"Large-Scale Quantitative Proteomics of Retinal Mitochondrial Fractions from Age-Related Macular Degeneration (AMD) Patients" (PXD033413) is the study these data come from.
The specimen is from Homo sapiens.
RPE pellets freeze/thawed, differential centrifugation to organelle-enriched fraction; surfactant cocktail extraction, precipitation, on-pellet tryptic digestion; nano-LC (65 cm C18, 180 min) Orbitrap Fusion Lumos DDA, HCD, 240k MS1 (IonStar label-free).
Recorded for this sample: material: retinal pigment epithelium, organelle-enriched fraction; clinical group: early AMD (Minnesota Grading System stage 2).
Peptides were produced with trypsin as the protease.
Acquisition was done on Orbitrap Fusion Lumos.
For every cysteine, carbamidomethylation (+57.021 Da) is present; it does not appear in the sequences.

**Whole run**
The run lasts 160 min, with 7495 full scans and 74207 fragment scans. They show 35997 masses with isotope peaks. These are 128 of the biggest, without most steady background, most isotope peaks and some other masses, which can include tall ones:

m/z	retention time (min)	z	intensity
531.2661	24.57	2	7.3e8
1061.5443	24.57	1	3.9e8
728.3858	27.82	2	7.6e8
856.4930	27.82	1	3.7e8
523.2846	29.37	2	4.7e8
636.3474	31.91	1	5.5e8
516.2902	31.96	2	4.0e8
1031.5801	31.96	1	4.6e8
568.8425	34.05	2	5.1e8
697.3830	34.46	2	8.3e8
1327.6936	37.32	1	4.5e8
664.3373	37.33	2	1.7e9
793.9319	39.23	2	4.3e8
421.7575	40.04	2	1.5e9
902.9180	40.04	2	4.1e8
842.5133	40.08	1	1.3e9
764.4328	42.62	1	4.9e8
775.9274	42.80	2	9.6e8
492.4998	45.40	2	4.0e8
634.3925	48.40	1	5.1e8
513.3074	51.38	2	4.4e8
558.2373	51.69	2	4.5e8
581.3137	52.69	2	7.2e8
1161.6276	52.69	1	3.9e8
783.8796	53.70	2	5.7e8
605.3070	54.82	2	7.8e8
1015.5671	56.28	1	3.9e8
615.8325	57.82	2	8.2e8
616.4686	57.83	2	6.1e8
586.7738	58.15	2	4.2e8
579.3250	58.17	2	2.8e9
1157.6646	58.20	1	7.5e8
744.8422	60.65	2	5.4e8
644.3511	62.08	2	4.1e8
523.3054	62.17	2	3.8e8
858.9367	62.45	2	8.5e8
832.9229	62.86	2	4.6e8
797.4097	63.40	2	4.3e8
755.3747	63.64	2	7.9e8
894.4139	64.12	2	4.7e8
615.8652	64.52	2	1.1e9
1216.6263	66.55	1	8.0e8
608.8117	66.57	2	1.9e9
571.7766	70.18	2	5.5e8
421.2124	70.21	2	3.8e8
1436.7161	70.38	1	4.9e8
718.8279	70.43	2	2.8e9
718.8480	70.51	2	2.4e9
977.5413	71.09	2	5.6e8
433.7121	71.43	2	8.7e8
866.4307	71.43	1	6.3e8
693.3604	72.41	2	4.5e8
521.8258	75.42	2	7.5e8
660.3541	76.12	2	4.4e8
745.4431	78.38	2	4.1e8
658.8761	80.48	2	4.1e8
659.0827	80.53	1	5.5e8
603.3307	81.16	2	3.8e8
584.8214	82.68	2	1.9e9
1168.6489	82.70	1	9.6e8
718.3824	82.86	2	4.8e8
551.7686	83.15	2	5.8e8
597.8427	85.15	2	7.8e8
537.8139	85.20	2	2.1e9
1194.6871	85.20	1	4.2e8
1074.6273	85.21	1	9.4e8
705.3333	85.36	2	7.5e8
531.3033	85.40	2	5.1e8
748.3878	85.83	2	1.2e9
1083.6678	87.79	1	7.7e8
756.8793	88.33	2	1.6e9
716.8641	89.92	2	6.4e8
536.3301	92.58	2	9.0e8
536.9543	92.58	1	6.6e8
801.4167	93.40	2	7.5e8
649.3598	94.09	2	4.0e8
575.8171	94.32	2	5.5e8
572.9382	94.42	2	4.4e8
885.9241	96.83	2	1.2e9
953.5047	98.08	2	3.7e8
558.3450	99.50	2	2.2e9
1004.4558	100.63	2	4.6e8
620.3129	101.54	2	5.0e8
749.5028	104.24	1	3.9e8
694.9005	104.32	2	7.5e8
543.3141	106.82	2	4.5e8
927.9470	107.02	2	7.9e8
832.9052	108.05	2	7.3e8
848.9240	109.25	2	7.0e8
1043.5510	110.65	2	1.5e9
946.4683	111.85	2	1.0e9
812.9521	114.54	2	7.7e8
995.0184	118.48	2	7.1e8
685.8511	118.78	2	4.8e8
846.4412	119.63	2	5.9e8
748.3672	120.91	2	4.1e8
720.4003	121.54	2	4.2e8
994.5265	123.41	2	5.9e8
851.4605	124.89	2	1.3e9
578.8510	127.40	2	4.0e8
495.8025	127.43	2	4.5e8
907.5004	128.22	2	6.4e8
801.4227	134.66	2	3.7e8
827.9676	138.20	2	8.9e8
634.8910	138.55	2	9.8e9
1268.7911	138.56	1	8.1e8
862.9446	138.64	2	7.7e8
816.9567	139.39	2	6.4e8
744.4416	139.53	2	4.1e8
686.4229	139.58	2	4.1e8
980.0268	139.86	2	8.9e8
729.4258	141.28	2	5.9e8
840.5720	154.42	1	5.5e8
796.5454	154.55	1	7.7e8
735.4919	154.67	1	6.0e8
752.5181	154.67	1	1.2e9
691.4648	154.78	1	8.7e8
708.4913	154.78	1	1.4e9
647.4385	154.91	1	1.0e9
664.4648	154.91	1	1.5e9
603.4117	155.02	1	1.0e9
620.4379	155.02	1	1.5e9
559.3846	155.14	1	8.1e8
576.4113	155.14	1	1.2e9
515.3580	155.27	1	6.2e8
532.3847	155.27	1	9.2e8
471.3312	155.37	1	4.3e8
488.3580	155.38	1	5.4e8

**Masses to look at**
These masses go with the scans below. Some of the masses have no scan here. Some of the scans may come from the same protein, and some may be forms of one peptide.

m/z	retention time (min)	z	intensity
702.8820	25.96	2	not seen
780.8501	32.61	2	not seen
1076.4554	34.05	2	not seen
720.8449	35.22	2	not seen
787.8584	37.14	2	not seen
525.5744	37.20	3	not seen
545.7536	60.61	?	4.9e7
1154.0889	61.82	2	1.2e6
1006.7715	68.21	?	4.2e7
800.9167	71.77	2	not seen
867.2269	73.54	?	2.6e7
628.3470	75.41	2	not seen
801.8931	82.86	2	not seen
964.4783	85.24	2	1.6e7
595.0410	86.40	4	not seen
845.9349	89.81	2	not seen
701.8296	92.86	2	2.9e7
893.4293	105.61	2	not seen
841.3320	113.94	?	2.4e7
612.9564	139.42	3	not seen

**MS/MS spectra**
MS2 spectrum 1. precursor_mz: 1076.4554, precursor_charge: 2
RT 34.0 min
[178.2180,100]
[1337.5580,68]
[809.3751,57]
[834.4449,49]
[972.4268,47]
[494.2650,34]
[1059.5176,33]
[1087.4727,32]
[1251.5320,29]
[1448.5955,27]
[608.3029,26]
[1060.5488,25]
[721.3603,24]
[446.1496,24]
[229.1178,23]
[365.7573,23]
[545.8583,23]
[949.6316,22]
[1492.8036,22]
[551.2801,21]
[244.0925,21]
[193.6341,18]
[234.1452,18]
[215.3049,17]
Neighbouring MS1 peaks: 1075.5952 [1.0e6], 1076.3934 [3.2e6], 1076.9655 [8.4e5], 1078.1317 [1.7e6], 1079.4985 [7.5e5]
Fragment ions: 234.15 (y2 +SK), 494.27 (y4 +PY), 551.28 (y5 +G), 608.30 (y6 +G), 809.38 (y9 +GGS), 972.43 (y10 +Y), 1087.47 (y11 +D), 1337.56 (y13 +SY), 229.12 (b2 +ID), 1448.60 (y14-NH3), 244.09 (int. DQ), 446.15 (int. DDQS)
Peptide candidates:
1. IDDQSQQSYDYGGSGGPYSK | 0.90

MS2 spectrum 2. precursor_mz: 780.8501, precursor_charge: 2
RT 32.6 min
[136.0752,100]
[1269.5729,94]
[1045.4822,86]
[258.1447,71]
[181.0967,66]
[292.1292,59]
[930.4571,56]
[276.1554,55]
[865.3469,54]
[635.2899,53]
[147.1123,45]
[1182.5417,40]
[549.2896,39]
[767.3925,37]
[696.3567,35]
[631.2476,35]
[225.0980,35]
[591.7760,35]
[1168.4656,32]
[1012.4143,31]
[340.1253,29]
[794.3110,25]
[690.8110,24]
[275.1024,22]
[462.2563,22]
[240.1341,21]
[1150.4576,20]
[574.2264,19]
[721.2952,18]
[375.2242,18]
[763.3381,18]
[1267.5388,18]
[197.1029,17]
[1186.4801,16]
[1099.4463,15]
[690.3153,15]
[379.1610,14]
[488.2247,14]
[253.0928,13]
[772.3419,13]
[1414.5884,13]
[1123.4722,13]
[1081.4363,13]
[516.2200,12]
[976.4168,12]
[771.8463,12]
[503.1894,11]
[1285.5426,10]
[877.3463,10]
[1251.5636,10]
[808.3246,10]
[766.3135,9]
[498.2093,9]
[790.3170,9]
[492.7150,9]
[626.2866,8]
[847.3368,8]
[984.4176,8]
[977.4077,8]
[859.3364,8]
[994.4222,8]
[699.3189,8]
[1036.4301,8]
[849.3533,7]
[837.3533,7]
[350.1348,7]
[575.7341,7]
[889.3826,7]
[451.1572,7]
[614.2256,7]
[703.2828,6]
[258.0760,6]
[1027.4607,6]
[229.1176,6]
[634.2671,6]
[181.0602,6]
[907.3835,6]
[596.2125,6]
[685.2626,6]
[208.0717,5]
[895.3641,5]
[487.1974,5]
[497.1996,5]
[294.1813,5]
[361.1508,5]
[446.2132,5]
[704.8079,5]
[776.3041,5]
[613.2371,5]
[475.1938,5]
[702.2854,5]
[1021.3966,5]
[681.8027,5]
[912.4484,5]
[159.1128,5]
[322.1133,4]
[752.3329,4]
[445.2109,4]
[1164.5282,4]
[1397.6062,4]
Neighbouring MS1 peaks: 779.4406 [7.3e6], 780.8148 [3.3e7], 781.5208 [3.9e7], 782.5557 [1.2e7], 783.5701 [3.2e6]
Fragment ions: 147.11 (y1 +K), 276.16 (y2 +E), 375.22 (y3 +V), 462.26 (y4 +S), 549.29 (y5 +S), 696.36 (y6 +F), 767.39 (y7 +A), 930.46 (y8 +Y), 1045.48 (y9 +D), 1182.54 (y10 +H), 591.78 (y10^2+), 1269.57 (y11 +S), 635.29 (y11^2+), 699.32 (y12^2+ +Q), 292.13 (b2 +YQ), 379.16 (b3 +S), 516.22 (b4 +H), 631.25 (b5 +D), 794.31 (b6 +Y), 865.35 (b7 +A), 1012.41 (b8 +F), 1099.45 (b9 +S), 1186.48 (b10 +S), 1285.54 (b11 +V), 1414.59 (b12 +E), 258.14 (y2-H2O), 912.45 (y8-H2O), 1164.53 (y10-H2O), 1251.56 (y11-H2O), 626.29 (y11-H2O^2+), 690.32 (y12-H2O^2+), 690.81 (y12-NH3^2+), 275.10 (b2-NH3), 361.15 (b3-H2O), 498.21 (b4-H2O), 613.24 (b5-H2O), 614.23 (b5-NH3), 776.30 (b6-H2O), 847.34 (b7-H2O), 1081.44 (b9-H2O), 1168.47 (b10-H2O), 1267.54 (b11-H2O), 634.27 (b11-H2O^2+), 488.22 (a4), 766.31 (a6), 837.35 (a7), 984.42 (a8), 771.85 (precursor-H2O^2+), 772.34 (precursor-NH3^2+), 197.10 (int. SH-CO), 225.10 (int. SH), 229.12 (int. VE), 253.09 (int. HD), 322.11 (int. SHD-H2O), 340.13 (int. SHD), 350.13 (int. DYA), 497.20 (int. DYAF), 503.19 (int. SHDY), 136.08 (imm Y)
Peptide candidates:
1. YQSHDYAFSSVEK | 0.99

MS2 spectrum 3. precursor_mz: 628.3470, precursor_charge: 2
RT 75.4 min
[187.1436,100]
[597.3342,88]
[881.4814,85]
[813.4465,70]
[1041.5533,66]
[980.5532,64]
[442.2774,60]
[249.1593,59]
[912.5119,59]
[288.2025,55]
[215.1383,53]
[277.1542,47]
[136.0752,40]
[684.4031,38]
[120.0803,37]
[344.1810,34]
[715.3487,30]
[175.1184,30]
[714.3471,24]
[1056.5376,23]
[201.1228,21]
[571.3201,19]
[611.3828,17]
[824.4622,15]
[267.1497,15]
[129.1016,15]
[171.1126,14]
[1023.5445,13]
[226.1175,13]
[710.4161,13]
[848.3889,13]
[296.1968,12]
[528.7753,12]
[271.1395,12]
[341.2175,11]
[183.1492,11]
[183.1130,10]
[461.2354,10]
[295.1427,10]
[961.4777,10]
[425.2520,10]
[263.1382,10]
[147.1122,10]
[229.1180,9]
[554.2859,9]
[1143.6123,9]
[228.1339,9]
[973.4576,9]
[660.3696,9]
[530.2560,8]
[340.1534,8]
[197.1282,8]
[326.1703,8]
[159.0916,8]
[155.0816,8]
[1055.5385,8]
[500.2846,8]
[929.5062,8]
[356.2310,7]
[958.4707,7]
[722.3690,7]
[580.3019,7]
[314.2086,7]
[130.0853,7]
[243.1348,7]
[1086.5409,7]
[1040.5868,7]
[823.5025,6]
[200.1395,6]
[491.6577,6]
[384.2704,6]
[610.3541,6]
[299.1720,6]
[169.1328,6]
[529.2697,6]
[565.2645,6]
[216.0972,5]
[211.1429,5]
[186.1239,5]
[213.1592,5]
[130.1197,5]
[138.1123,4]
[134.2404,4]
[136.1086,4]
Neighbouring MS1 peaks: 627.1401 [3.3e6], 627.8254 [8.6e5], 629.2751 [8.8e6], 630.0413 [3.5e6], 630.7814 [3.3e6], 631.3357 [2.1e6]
Fragment ions: none
Peptide candidates: unknown

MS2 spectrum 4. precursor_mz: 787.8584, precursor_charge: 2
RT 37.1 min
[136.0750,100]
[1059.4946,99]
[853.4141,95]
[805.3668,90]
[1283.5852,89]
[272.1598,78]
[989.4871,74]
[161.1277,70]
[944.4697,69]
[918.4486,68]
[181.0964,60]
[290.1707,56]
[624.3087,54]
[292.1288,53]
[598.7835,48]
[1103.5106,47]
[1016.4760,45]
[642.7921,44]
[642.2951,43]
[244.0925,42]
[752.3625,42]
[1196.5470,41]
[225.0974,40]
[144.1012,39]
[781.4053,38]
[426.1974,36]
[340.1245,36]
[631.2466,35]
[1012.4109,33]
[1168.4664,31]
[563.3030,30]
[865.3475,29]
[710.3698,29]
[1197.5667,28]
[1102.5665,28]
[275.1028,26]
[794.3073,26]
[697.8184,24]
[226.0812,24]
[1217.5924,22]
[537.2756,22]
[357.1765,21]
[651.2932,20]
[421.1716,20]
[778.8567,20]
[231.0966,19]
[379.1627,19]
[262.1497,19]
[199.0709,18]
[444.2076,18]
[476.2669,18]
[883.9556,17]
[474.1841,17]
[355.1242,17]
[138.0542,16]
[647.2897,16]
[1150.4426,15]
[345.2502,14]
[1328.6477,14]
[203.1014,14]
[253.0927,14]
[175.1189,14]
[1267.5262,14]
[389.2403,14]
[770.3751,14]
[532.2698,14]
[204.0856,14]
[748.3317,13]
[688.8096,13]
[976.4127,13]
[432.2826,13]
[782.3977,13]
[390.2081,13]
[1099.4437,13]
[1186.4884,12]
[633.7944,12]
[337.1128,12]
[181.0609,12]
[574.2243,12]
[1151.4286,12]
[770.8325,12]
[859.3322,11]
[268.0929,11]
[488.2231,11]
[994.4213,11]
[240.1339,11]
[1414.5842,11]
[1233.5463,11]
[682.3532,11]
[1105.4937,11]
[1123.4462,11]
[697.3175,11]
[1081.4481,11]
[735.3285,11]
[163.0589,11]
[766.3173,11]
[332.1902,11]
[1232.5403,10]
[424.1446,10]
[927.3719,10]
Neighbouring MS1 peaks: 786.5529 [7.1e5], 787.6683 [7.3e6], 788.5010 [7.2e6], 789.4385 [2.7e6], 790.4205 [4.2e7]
Fragment ions: none
Peptide candidates: no confident match

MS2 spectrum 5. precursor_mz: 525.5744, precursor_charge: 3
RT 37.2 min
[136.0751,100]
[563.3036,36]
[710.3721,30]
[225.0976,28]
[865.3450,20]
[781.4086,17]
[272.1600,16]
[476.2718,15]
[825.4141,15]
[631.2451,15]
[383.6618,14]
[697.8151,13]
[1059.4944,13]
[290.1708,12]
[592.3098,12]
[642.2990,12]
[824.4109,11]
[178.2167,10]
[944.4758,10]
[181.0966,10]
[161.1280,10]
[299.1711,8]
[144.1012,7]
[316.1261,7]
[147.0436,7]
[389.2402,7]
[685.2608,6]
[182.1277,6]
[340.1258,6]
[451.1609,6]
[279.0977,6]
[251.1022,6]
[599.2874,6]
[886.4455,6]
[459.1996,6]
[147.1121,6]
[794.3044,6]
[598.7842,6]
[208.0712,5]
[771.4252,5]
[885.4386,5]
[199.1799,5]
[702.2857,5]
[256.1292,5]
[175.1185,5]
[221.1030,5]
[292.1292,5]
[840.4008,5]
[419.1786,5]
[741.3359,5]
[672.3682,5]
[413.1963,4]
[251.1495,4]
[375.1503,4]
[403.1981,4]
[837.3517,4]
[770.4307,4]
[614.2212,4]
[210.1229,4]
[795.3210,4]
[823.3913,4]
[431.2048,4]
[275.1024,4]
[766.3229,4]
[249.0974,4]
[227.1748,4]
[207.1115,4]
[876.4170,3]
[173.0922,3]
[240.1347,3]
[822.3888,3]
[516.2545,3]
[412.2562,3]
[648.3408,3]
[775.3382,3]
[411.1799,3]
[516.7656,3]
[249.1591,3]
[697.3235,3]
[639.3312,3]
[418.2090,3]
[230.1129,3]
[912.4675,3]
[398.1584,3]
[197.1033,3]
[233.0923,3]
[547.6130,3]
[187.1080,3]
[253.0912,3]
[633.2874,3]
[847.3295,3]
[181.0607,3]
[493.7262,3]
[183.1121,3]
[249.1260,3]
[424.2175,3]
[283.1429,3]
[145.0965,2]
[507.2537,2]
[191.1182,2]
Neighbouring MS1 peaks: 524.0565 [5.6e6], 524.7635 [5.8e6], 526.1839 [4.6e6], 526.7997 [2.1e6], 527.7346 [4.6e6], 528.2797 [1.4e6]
Relative to scan 2, the neutral mass is about 14.02 Da heavier. Shared peaks include that scan's b2, b5, b6, b7 and y1. Moved by the same mass: that scan's y2 to 290.17, y3 to 389.24, y4 to 476.27, y5 to 563.30, y6 to 710.37.
Fragment ions: 147.11 (y1 +K), 290.17 (y2 +E[+14.0157]), 389.24 (y3 +V), 476.27 (y4 +S), 563.30 (y5 +S), 710.37 (y6 +F), 781.41 (y7 +A), 944.48 (y8 +Y), 1059.49 (y9 +D), 598.78 (y10^2+ +H), 642.30 (y11^2+ +S), 292.13 (b2 +YQ), 631.25 (b5 +SHD), 316.13 (b5^2+), 794.30 (b6 +Y), 865.35 (b7 +A), 272.16 (y2-H2O), 633.29 (y11-H2O^2+), 697.32 (y12-H2O^2+), 697.82 (y12-NH3^2+), 275.10 (b2-NH3), 614.22 (b5-NH3), 847.33 (b7-H2O), 837.35 (a7), 187.11 (int. SV), 197.10 (int. SH-CO), 225.10 (int. SH), 251.10 (int. DY-CO), 253.09 (int. HD), 279.10 (int. DY), 340.13 (int. SHD), 136.08 (imm Y), 599.29 (y10^2+ M+1)
Peptide candidates:
1. YQSHDYAFSSVE[+14.0157]K | 0.75
2. YQSHDYAFSSVEK[+14.0157] | 0.15

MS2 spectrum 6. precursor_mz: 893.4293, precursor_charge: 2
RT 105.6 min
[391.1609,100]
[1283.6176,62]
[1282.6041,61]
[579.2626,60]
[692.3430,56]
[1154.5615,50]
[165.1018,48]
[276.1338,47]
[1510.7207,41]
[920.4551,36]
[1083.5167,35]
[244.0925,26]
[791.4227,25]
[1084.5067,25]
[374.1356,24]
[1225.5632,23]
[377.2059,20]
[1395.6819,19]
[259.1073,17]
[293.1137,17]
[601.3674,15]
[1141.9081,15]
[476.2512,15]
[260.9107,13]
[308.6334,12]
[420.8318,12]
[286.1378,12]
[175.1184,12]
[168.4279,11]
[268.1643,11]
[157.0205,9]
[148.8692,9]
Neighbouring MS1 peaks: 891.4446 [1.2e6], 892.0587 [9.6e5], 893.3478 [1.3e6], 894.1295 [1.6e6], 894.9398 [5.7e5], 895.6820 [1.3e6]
Fragment ions: 377.21 (y3 +SE[+14.0157]K), 579.26 (y5 +SD), 692.34 (y6 +L), 791.42 (y7 +V), 920.46 (y8 +E), 1083.52 (y9 +Y), 1154.56 (y10 +A), 1282.60 (y12 +GA), 1395.68 (y13 +L), 1510.72 (y14 +D), 276.13 (b2 +FQ), 391.16 (b3 +D), 259.11 (b2-NH3), 374.14 (b3-NH3), 244.09 (int. QD), 286.14 (int. DLG), 293.11 (int. YE), 1283.62 (y12 M+1)
Peptide candidates:
1. FQDLGAAYEVLSDSE[+14.0157]K | 0.85

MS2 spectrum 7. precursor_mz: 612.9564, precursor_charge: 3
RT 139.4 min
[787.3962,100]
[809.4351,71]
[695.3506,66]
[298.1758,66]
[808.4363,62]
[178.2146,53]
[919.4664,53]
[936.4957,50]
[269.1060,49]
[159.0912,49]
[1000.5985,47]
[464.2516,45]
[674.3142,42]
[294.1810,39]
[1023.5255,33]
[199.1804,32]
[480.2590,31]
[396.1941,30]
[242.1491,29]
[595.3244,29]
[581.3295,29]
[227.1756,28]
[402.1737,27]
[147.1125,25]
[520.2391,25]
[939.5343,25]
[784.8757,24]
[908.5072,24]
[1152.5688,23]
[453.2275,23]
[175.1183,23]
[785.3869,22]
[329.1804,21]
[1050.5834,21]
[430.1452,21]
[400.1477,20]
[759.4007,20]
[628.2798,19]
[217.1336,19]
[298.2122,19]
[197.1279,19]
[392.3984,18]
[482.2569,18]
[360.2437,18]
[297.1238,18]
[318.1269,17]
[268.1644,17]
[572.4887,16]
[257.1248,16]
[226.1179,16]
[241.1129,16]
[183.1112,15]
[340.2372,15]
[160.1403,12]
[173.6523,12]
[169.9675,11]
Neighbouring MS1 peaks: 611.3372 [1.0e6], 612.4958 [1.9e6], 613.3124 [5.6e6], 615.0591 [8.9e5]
Fragment ions: 175.12 (y1 +R), 453.23 (y3 +FM), 581.33 (y4 +K), 809.44 (y6 +LD), 908.51 (y7 +V), 1023.53 (y8 +D), 1152.57 (y9 +E), 784.88 (y12^2+ +MWV), 269.11 (b2 +MH), 400.15 (b3 +M), 241.11 (a2), 159.09 (imm W)
Peptide candidates:
1. MHMWVEDVLDKFMR | 0.99

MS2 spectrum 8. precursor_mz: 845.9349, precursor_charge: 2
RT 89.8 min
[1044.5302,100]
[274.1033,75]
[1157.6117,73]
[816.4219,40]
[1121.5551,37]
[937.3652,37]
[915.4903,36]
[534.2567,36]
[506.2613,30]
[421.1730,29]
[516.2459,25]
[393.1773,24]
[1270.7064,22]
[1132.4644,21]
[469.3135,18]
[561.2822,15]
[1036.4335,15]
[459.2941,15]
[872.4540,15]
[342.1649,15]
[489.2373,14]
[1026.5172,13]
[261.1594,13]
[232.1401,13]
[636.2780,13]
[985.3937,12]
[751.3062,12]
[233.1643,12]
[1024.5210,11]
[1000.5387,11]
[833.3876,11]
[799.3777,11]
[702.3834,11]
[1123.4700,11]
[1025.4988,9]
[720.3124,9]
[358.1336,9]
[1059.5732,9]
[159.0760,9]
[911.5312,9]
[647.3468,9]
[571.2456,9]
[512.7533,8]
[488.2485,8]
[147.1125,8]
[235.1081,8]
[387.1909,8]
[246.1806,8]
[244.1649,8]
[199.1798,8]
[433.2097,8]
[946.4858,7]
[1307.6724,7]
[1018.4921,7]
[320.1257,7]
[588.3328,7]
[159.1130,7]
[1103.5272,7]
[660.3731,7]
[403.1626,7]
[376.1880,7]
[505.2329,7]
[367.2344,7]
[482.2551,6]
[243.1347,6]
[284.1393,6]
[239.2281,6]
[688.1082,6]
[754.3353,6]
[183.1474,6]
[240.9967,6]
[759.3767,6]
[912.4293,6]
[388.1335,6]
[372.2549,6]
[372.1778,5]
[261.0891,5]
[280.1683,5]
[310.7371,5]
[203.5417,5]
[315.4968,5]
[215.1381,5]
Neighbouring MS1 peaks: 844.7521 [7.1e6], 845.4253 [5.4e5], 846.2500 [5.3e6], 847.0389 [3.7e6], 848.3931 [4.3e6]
Fragment ions: 147.11 (y1 +K), 246.18 (y2 +V), 459.29 (y4 +NV), 588.33 (y5 +E), 702.38 (y6 +N), 816.42 (y7 +N), 915.49 (y8 +V), 1044.53 (y9 +E), 1157.61 (y10 +I), 1270.71 (y11 +L), 159.08 (b2 +TG), 274.10 (b3 +D), 421.17 (b4 +F), 534.26 (b5 +L), 647.35 (b6 +I), 1103.53 (b10), 1026.52 (y9-H2O), 403.16 (b4-H2O), 516.25 (b5-H2O), 393.18 (a4), 506.26 (a5), 215.14 (int. IE-CO), 233.16 (int. FL-CO), 243.13 (int. IE), 261.16 (int. FL), 320.13 (int. GDF), 358.13 (int. NNE), 376.19 (int. DFL), 433.21 (int. GDFL)
Peptide candidates:
1. TGDFLIEVNNENVVK | 0.99
Probably co-isolated: SYQAEHGPDFPWSVGEDMSADGR (3+, m/z 846.69): 232.14 (y2), 505.23 (y5), 636.28 (y6), 751.31 (y7), 937.37 (y9), 1036.43 (y10), 1123.47 (y11), 1132.46 (b10)

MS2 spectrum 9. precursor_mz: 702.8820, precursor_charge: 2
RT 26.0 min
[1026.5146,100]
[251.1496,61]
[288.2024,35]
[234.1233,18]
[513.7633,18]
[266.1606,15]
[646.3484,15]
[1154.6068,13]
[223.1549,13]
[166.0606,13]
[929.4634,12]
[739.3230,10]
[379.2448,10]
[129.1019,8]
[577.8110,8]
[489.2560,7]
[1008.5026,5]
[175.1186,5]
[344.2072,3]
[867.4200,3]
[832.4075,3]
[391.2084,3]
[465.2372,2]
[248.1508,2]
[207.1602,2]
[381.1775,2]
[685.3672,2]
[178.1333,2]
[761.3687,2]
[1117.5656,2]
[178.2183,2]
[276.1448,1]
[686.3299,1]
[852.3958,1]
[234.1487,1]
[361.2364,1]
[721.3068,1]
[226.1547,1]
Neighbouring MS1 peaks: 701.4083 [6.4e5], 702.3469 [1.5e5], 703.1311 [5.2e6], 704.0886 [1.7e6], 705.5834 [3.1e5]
Fragment ions: 175.12 (y1 +R), 288.20 (y2 +L), 646.35 (y6), 761.37 (y7 +D), 832.41 (y8 +A), 929.46 (y9 +P), 465.24 (y9^2+), 1026.51 (y10 +P), 513.76 (y10^2+), 1154.61 (y11 +K), 577.81 (y11^2+), 251.15 (b2 +LH), 379.24 (b3 +K), 1117.57 (b11), 1008.50 (y10-H2O), 361.24 (b3-H2O), 223.15 (a2), 226.15 (int. KP), 266.16 (int. HK), 381.18 (int. PPAD)
Peptide candidates:
1. LHKPPADSGVDLR | 0.99

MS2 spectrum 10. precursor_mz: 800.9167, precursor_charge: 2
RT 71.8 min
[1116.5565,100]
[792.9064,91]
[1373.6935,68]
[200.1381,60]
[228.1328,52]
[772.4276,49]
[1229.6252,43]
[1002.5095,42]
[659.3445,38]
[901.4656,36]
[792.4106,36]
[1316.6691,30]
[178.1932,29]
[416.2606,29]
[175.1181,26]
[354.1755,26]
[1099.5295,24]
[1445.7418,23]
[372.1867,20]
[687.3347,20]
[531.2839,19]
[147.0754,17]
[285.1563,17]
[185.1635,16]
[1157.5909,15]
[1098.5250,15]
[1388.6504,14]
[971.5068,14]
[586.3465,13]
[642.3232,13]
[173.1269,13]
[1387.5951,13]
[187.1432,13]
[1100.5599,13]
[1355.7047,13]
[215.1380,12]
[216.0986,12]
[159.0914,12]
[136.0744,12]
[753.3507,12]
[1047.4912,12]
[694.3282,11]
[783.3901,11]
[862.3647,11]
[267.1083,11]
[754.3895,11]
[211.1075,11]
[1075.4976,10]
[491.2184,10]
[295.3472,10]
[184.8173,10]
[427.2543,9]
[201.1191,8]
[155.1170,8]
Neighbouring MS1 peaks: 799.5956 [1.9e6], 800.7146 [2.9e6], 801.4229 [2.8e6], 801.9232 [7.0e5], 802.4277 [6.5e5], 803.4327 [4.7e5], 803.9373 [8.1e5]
Fragment ions: 175.12 (y1 +R), 531.28 (y4 +D[+14.0157]VQ), 659.34 (y5 +Q), 772.43 (y6 +L), 901.47 (y7 +E), 1002.51 (y8 +T), 1116.56 (y9 +N), 1229.63 (y10 +I), 1316.67 (y11 +S), 1373.69 (y12 +G), 228.13 (b2 +NL), 285.16 (b3 +G), 372.19 (b4 +S), 642.32 (y5-NH3), 1099.53 (y9-NH3), 211.11 (b2-NH3), 354.18 (b4-H2O), 200.14 (a2), 792.41 (precursor-NH3^2+), 216.10 (int. NT)
Peptide candidates:
1. NLGSINTELQD[+14.0157]VQR | 0.50
2. NLGSINTELQDVQR[+14.0157] | 0.15

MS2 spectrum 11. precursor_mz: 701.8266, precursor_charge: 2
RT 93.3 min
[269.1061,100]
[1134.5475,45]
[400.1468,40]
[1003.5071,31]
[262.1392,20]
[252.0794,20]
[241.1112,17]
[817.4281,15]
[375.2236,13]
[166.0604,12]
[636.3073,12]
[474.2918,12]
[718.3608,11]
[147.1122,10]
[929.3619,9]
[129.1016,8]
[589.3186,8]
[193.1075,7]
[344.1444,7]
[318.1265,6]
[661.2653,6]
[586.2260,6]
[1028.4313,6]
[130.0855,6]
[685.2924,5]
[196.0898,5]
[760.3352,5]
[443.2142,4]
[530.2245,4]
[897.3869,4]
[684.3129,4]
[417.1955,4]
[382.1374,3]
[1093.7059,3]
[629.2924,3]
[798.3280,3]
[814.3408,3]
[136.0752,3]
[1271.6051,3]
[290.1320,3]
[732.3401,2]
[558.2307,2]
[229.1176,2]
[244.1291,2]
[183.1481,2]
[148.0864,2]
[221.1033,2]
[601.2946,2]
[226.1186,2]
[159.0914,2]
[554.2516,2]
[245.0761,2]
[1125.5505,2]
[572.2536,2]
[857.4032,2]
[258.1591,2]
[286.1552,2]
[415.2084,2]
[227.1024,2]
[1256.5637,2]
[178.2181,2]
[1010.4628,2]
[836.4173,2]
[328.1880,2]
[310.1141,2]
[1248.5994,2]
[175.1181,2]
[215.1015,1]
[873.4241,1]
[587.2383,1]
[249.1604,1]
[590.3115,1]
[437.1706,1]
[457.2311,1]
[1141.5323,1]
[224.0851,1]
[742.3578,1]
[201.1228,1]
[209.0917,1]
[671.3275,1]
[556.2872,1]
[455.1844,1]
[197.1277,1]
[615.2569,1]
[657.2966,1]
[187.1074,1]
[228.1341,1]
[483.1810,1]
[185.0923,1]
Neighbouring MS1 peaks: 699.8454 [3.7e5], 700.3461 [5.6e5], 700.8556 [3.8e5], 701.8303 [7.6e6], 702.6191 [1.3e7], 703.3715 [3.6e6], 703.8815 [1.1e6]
Compared with scan 7, this peptide measures about 434.21 Da lighter. Recurring here: scan 7's b2 and b3. Shifted by that mass: that scan's y6 to 375.22 (y3 here), y7 to 474.29 (y4 here), y8 to 589.32 (y5 here), y9 to 718.36 (y6 here).
Fragment ions: 147.11 (y1 +K), 262.14 (y2 +D), 375.22 (y3 +L), 474.29 (y4 +V), 589.32 (y5 +D), 718.36 (y6 +E), 817.43 (y7 +V), 1003.51 (y8 +W), 1134.55 (y9 +M), 1271.61 (y10 +H), 636.31 (y10^2+), 269.11 (b2 +MH), 400.15 (b3 +M), 586.23 (b4 +W), 685.29 (b5 +V), 814.34 (b6 +E), 929.36 (b7 +D), 1028.43 (b8 +V), 129.10 (y1-H2O), 130.09 (y1-NH3), 244.13 (y2-H2O), 286.16 (y5-H2O^2+), 382.14 (b3-H2O), 241.11 (a2), 558.23 (a4), 657.30 (a5), 187.11 (int. DV-CO), 201.12 (int. VE-CO), 215.10 (int. DV), 229.12 (int. VE), 245.08 (int. ED), 290.13 (int. MW-CO), 318.13 (int. MW), 328.19 (int. DVL), 344.14 (int. VED), 417.20 (int. MWV), 443.21 (int. VEDV), 455.18 (int. HMW), 457.23 (int. EDVL), 530.22 (int. WVED), 554.25 (int. HMWV), 159.09 (imm W)
Peptide candidates:
1. MHMWVEDVLDK | 0.99

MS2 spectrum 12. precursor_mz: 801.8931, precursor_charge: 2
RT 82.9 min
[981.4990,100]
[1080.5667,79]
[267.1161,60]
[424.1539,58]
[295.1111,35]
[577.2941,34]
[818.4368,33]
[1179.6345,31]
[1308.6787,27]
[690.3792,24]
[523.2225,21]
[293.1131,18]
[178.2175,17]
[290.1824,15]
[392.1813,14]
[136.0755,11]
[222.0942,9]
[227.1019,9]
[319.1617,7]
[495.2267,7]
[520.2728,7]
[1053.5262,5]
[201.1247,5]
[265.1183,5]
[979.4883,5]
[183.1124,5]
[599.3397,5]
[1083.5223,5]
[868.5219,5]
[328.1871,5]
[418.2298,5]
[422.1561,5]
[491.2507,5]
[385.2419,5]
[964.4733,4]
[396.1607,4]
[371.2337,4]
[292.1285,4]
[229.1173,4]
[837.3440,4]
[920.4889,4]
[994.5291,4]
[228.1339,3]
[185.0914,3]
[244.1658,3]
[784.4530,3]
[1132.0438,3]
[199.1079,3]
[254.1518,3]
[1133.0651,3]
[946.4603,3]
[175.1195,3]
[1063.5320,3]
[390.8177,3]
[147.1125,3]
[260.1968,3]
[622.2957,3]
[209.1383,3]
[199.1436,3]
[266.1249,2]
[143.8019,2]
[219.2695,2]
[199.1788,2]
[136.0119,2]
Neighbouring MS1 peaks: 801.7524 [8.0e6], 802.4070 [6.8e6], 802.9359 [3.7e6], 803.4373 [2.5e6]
Fragment ions: 175.12 (y1 +R), 520.27 (y4 +TE[+14.0157]T), 577.29 (y5 +G), 690.38 (y6 +I), 818.44 (y7 +Q), 981.50 (y8 +Y), 491.25 (y8^2+), 1080.57 (y9 +V), 1179.63 (y10 +V), 1308.68 (y11 +E), 295.11 (b2 +MY), 424.15 (b3 +E), 523.22 (b4 +V), 622.30 (b5 +V), 1083.52 (b9), 964.47 (y8-NH3), 267.12 (a2), 396.16 (a3), 495.23 (a4), 199.14 (int. VV), 201.12 (int. EV-CO), 229.12 (int. EV), 265.12 (int. YE-CO), 292.13 (int. YQ), 293.11 (int. YE), 328.19 (int. EVV), 392.18 (int. YEV), 136.08 (imm Y)
Peptide candidates:
1. MYEVVYQIGTE[+14.0157]TR | 0.40
2. MYEVVYQIGTETR[+14.0157] | 0.35

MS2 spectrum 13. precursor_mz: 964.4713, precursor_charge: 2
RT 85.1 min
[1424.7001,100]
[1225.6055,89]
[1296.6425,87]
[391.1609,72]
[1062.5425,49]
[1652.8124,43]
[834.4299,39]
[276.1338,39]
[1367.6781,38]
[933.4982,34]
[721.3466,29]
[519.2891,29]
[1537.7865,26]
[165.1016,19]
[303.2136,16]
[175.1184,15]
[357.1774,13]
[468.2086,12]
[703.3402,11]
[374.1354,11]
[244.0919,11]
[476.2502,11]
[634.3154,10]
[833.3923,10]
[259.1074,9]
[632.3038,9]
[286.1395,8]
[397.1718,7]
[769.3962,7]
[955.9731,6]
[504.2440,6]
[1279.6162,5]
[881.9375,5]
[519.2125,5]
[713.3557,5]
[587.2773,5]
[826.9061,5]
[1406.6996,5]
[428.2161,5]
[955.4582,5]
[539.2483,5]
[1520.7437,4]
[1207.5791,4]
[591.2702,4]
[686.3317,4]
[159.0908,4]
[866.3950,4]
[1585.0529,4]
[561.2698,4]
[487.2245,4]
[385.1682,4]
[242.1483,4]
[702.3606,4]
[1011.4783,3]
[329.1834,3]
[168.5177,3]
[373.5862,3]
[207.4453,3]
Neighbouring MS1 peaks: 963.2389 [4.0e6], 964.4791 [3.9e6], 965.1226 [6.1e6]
Against scan 6, the neutral mass is about 142.08 Da heavier. Shared peaks include scan 6's b2 and b3. Shifted by that mass: that scan's y3 to 519.29 (y4 here), y5 to 721.35 (y6 here), y6 to 834.43 (y7 here), y7 to 933.50 (y8 here), y8 to 1062.54 (y9 here).
Fragment ions: 175.12 (y1 +R), 303.21 (y2 +K), 519.29 (y4 +SE), 634.32 (y5 +D), 721.35 (y6 +S), 834.43 (y7 +L), 933.50 (y8 +V), 1062.54 (y9 +E), 1225.61 (y10 +Y), 1296.64 (y11 +A), 1367.68 (y12 +A), 1424.70 (y13 +G), 1537.79 (y14 +L), 769.40 (y14^2+), 1652.81 (y15 +D), 826.91 (y15^2+), 276.13 (b2 +FQ), 391.16 (b3 +D), 504.24 (b4 +L), 561.27 (b5 +G), 632.30 (b6 +A), 703.34 (b7 +A), 866.40 (b8 +Y), 1279.62 (y11-NH3), 1406.70 (y13-H2O), 881.94 (y16-H2O^2+), 259.11 (b2-NH3), 374.14 (b3-NH3), 476.25 (a4), 955.46 (precursor-H2O^2+), 242.15 (int. LGA), 244.09 (int. QD), 286.14 (int. DLG), 357.18 (int. QDL)
Peptide candidates:
1. FQDLGAAYEVLSDSEKR | 0.99

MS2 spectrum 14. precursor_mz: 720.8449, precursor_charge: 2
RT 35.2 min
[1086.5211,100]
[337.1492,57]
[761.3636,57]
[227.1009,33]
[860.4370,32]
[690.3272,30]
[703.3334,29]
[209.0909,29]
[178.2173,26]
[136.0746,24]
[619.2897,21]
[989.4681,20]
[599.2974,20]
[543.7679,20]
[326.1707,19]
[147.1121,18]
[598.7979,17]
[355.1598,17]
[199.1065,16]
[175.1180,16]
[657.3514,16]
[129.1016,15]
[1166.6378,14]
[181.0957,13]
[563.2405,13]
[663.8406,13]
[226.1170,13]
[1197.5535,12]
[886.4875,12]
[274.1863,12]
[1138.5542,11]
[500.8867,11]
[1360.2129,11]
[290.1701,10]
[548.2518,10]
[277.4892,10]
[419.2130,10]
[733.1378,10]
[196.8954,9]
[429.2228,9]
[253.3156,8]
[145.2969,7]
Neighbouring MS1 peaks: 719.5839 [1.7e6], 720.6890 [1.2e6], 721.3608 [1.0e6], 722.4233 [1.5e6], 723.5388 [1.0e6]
Fragment ions: 147.11 (y1 +K), 290.17 (y2 +E[+14.0157]), 419.21 (y3 +E), 548.25 (y4 +E), 619.29 (y5 +A), 690.33 (y6 +A), 761.36 (y7 +A), 860.44 (y8 +V), 989.47 (y9 +E), 1086.52 (y10 +P), 543.77 (y10^2+), 227.10 (b2 +EP), 355.16 (b3 +Q), 129.10 (y1-H2O), 1197.55 (y11-NH3), 598.80 (y11-H2O^2+), 209.09 (b2-H2O), 337.15 (b3-H2O), 563.24 (b5-H2O), 199.11 (a2), 226.12 (int. PQ), 326.17 (int. PEV), 599.30 (y11-H2O^2+ M+1)
Peptide candidates:
1. EPQPEVAAAEEE[+14.0157]K | 0.85

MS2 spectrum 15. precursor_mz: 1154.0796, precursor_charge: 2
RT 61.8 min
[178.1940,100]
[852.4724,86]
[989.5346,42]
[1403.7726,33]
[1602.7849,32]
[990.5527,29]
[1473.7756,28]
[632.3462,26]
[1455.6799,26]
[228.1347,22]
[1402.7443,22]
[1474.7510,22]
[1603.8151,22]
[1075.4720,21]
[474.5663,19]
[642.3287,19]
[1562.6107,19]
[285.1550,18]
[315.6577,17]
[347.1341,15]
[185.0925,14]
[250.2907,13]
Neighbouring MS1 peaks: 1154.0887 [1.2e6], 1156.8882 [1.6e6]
Fragment ions: 642.33 (y5), 852.47 (y7 +PL), 989.53 (y8 +H), 1402.74 (y13), 1473.78 (y14 +A), 228.13 (b2 +VQ), 285.16 (b3 +G), 1455.68 (b14)
Peptide candidates:
1. VQGQEYEAGGSVIHPLNLHMK | 0.90

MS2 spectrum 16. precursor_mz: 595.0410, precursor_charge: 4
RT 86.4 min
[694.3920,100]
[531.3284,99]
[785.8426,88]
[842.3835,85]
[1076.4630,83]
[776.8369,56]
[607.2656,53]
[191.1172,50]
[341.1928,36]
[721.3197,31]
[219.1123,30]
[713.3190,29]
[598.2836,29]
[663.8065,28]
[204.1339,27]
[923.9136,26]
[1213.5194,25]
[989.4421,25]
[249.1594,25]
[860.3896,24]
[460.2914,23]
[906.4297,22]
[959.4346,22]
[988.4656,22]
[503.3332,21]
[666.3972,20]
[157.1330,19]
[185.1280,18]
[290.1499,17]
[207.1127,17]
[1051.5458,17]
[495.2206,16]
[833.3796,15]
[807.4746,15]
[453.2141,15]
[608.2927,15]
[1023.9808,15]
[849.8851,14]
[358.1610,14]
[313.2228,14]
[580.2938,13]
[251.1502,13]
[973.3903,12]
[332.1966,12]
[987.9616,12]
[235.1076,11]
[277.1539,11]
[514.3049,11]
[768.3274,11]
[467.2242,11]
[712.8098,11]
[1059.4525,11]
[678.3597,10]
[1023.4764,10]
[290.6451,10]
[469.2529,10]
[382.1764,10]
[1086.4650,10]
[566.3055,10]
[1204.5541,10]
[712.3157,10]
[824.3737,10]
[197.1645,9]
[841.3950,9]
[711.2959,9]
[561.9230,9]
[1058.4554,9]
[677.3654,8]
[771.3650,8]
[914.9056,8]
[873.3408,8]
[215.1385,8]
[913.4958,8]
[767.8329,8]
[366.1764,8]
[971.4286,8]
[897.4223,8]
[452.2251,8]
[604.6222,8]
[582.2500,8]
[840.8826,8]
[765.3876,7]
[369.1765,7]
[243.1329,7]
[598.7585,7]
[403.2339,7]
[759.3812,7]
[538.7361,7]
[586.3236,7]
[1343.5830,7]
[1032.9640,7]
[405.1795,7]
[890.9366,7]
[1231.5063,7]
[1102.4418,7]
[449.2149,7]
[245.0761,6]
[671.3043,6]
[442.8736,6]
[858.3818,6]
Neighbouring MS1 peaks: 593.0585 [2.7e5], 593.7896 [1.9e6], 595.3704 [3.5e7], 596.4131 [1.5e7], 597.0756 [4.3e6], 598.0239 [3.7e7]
Fragment ions: 204.13 (y2 +GK), 341.19 (y3 +H), 469.25 (y4 +Q), 713.32 (y6 +DE), 860.39 (y7 +F), 495.22 (y8^2+ +E), 1076.46 (y9 +S), 538.74 (y9^2+), 1213.52 (y10 +H), 607.27 (y10^2+), 405.18 (y10^3+), 663.81 (y11^2+ +L), 442.87 (y11^3+), 721.32 (y12^2+ +D), 785.84 (y13^2+ +E), 842.38 (y14^2+ +L), 561.92 (y14^3+), 923.91 (y15^2+ +Y), 959.43 (y16^2+ +A), 1032.96 (y17^2+ +F), 313.22 (b3 +KLA), 460.29 (b4 +F), 531.33 (b5 +A), 694.39 (b6 +Y), 807.47 (b7 +L), 1051.55 (b9 +ED), 759.38 (b13^2+), 452.23 (y4-NH3), 290.65 (y5-H2O^2+), 971.43 (y8-H2O), 1058.46 (y9-H2O), 712.32 (y12-H2O^2+), 712.81 (y12-NH3^2+), 776.84 (y13-H2O^2+), 833.38 (y14-H2O^2+), 914.91 (y15-H2O^2+), 514.30 (b5-NH3), 677.37 (b6-NH3), 503.33 (a5), 666.40 (a6), 157.13 (int. LA-CO), 185.13 (int. LA), 191.12 (int. AF-CO), 207.11 (int. AY-CO), 215.14 (int. LE-CO), 219.11 (int. AF), 235.11 (int. AY), 243.13 (int. LE), 245.08 (int. ED), 249.16 (int. YL-CO), 251.15 (int. LH), 277.15 (int. YL), 290.15 (int. AFA), 332.20 (int. LAF), 358.16 (int. LED), 366.18 (int. DLH), 382.18 (int. FAY), 403.23 (int. LAFA), 453.21 (int. AFAY), 467.22 (int. LHSE), 1059.45 (y9-H2O M+1)
Peptide candidates:
1. KLAFAYLEDLHSEFDEQHGK | 0.99

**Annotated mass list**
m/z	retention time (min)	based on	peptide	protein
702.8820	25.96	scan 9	LHKPPADSGVDLR	SLC16A3
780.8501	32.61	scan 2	YQSHDYAFSSVEK	PCYOX1
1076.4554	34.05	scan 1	IDDQSQQSYDYGGSGGPYSK	YIPF5
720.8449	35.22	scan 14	EPQPEVAAAEEE[+14.0157]K	SLC16A3
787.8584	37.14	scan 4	unlabelled	-
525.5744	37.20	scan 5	YQSHDYAFSSVE[+14.0157]K (site uncertain)	PCYOX1
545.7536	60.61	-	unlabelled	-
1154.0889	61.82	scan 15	VQGQEYEAGGSVIHPLNLHMK	PCYOX1
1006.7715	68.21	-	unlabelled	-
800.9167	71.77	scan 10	NLGSINTELQD[+14.0157]VQR (only a guess)	SEC22B, if the peptide is right
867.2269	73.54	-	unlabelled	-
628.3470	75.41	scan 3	unlabelled	-
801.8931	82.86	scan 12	MYEVVYQIGTE[+14.0157]TR (only a guess)	PCYOX1, if the peptide is right
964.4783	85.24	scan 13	FQDLGAAYEVLSDSEKR	DNAJB11
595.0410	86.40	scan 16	KLAFAYLEDLHSEFDEQHGK	SEC22B
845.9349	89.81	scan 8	TGDFLIEVNNENVVK	SHANK2
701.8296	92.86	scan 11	MHMWVEDVLDK	PCYOX1
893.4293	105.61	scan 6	FQDLGAAYEVLSDSE[+14.0157]K	DNAJB11
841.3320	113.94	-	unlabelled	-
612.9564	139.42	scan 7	MHMWVEDVLDKFMR	PCYOX1

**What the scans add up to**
- Scans 2, 5, 7, 11 and 15: 4 peptides of Prenylcysteine oxidase 1 (PCYOX1, Q9UHG3). These scans cover residues 80-100, 152-165 and 169-181 of its 505 residues. Scan 12 may belong here too.
- Scans 6 and 13: 2 peptides of DnaJ homolog subfamily B member 11 (DNAJB11, Q9UBS4). These scans cover residues 67-83 of its 358 residues.
- Scans 9 and 14: 2 peptides of Monocarboxylate transporter 4 (SLC16A3, O15427). These scans cover residues 416-441 of its 465 residues.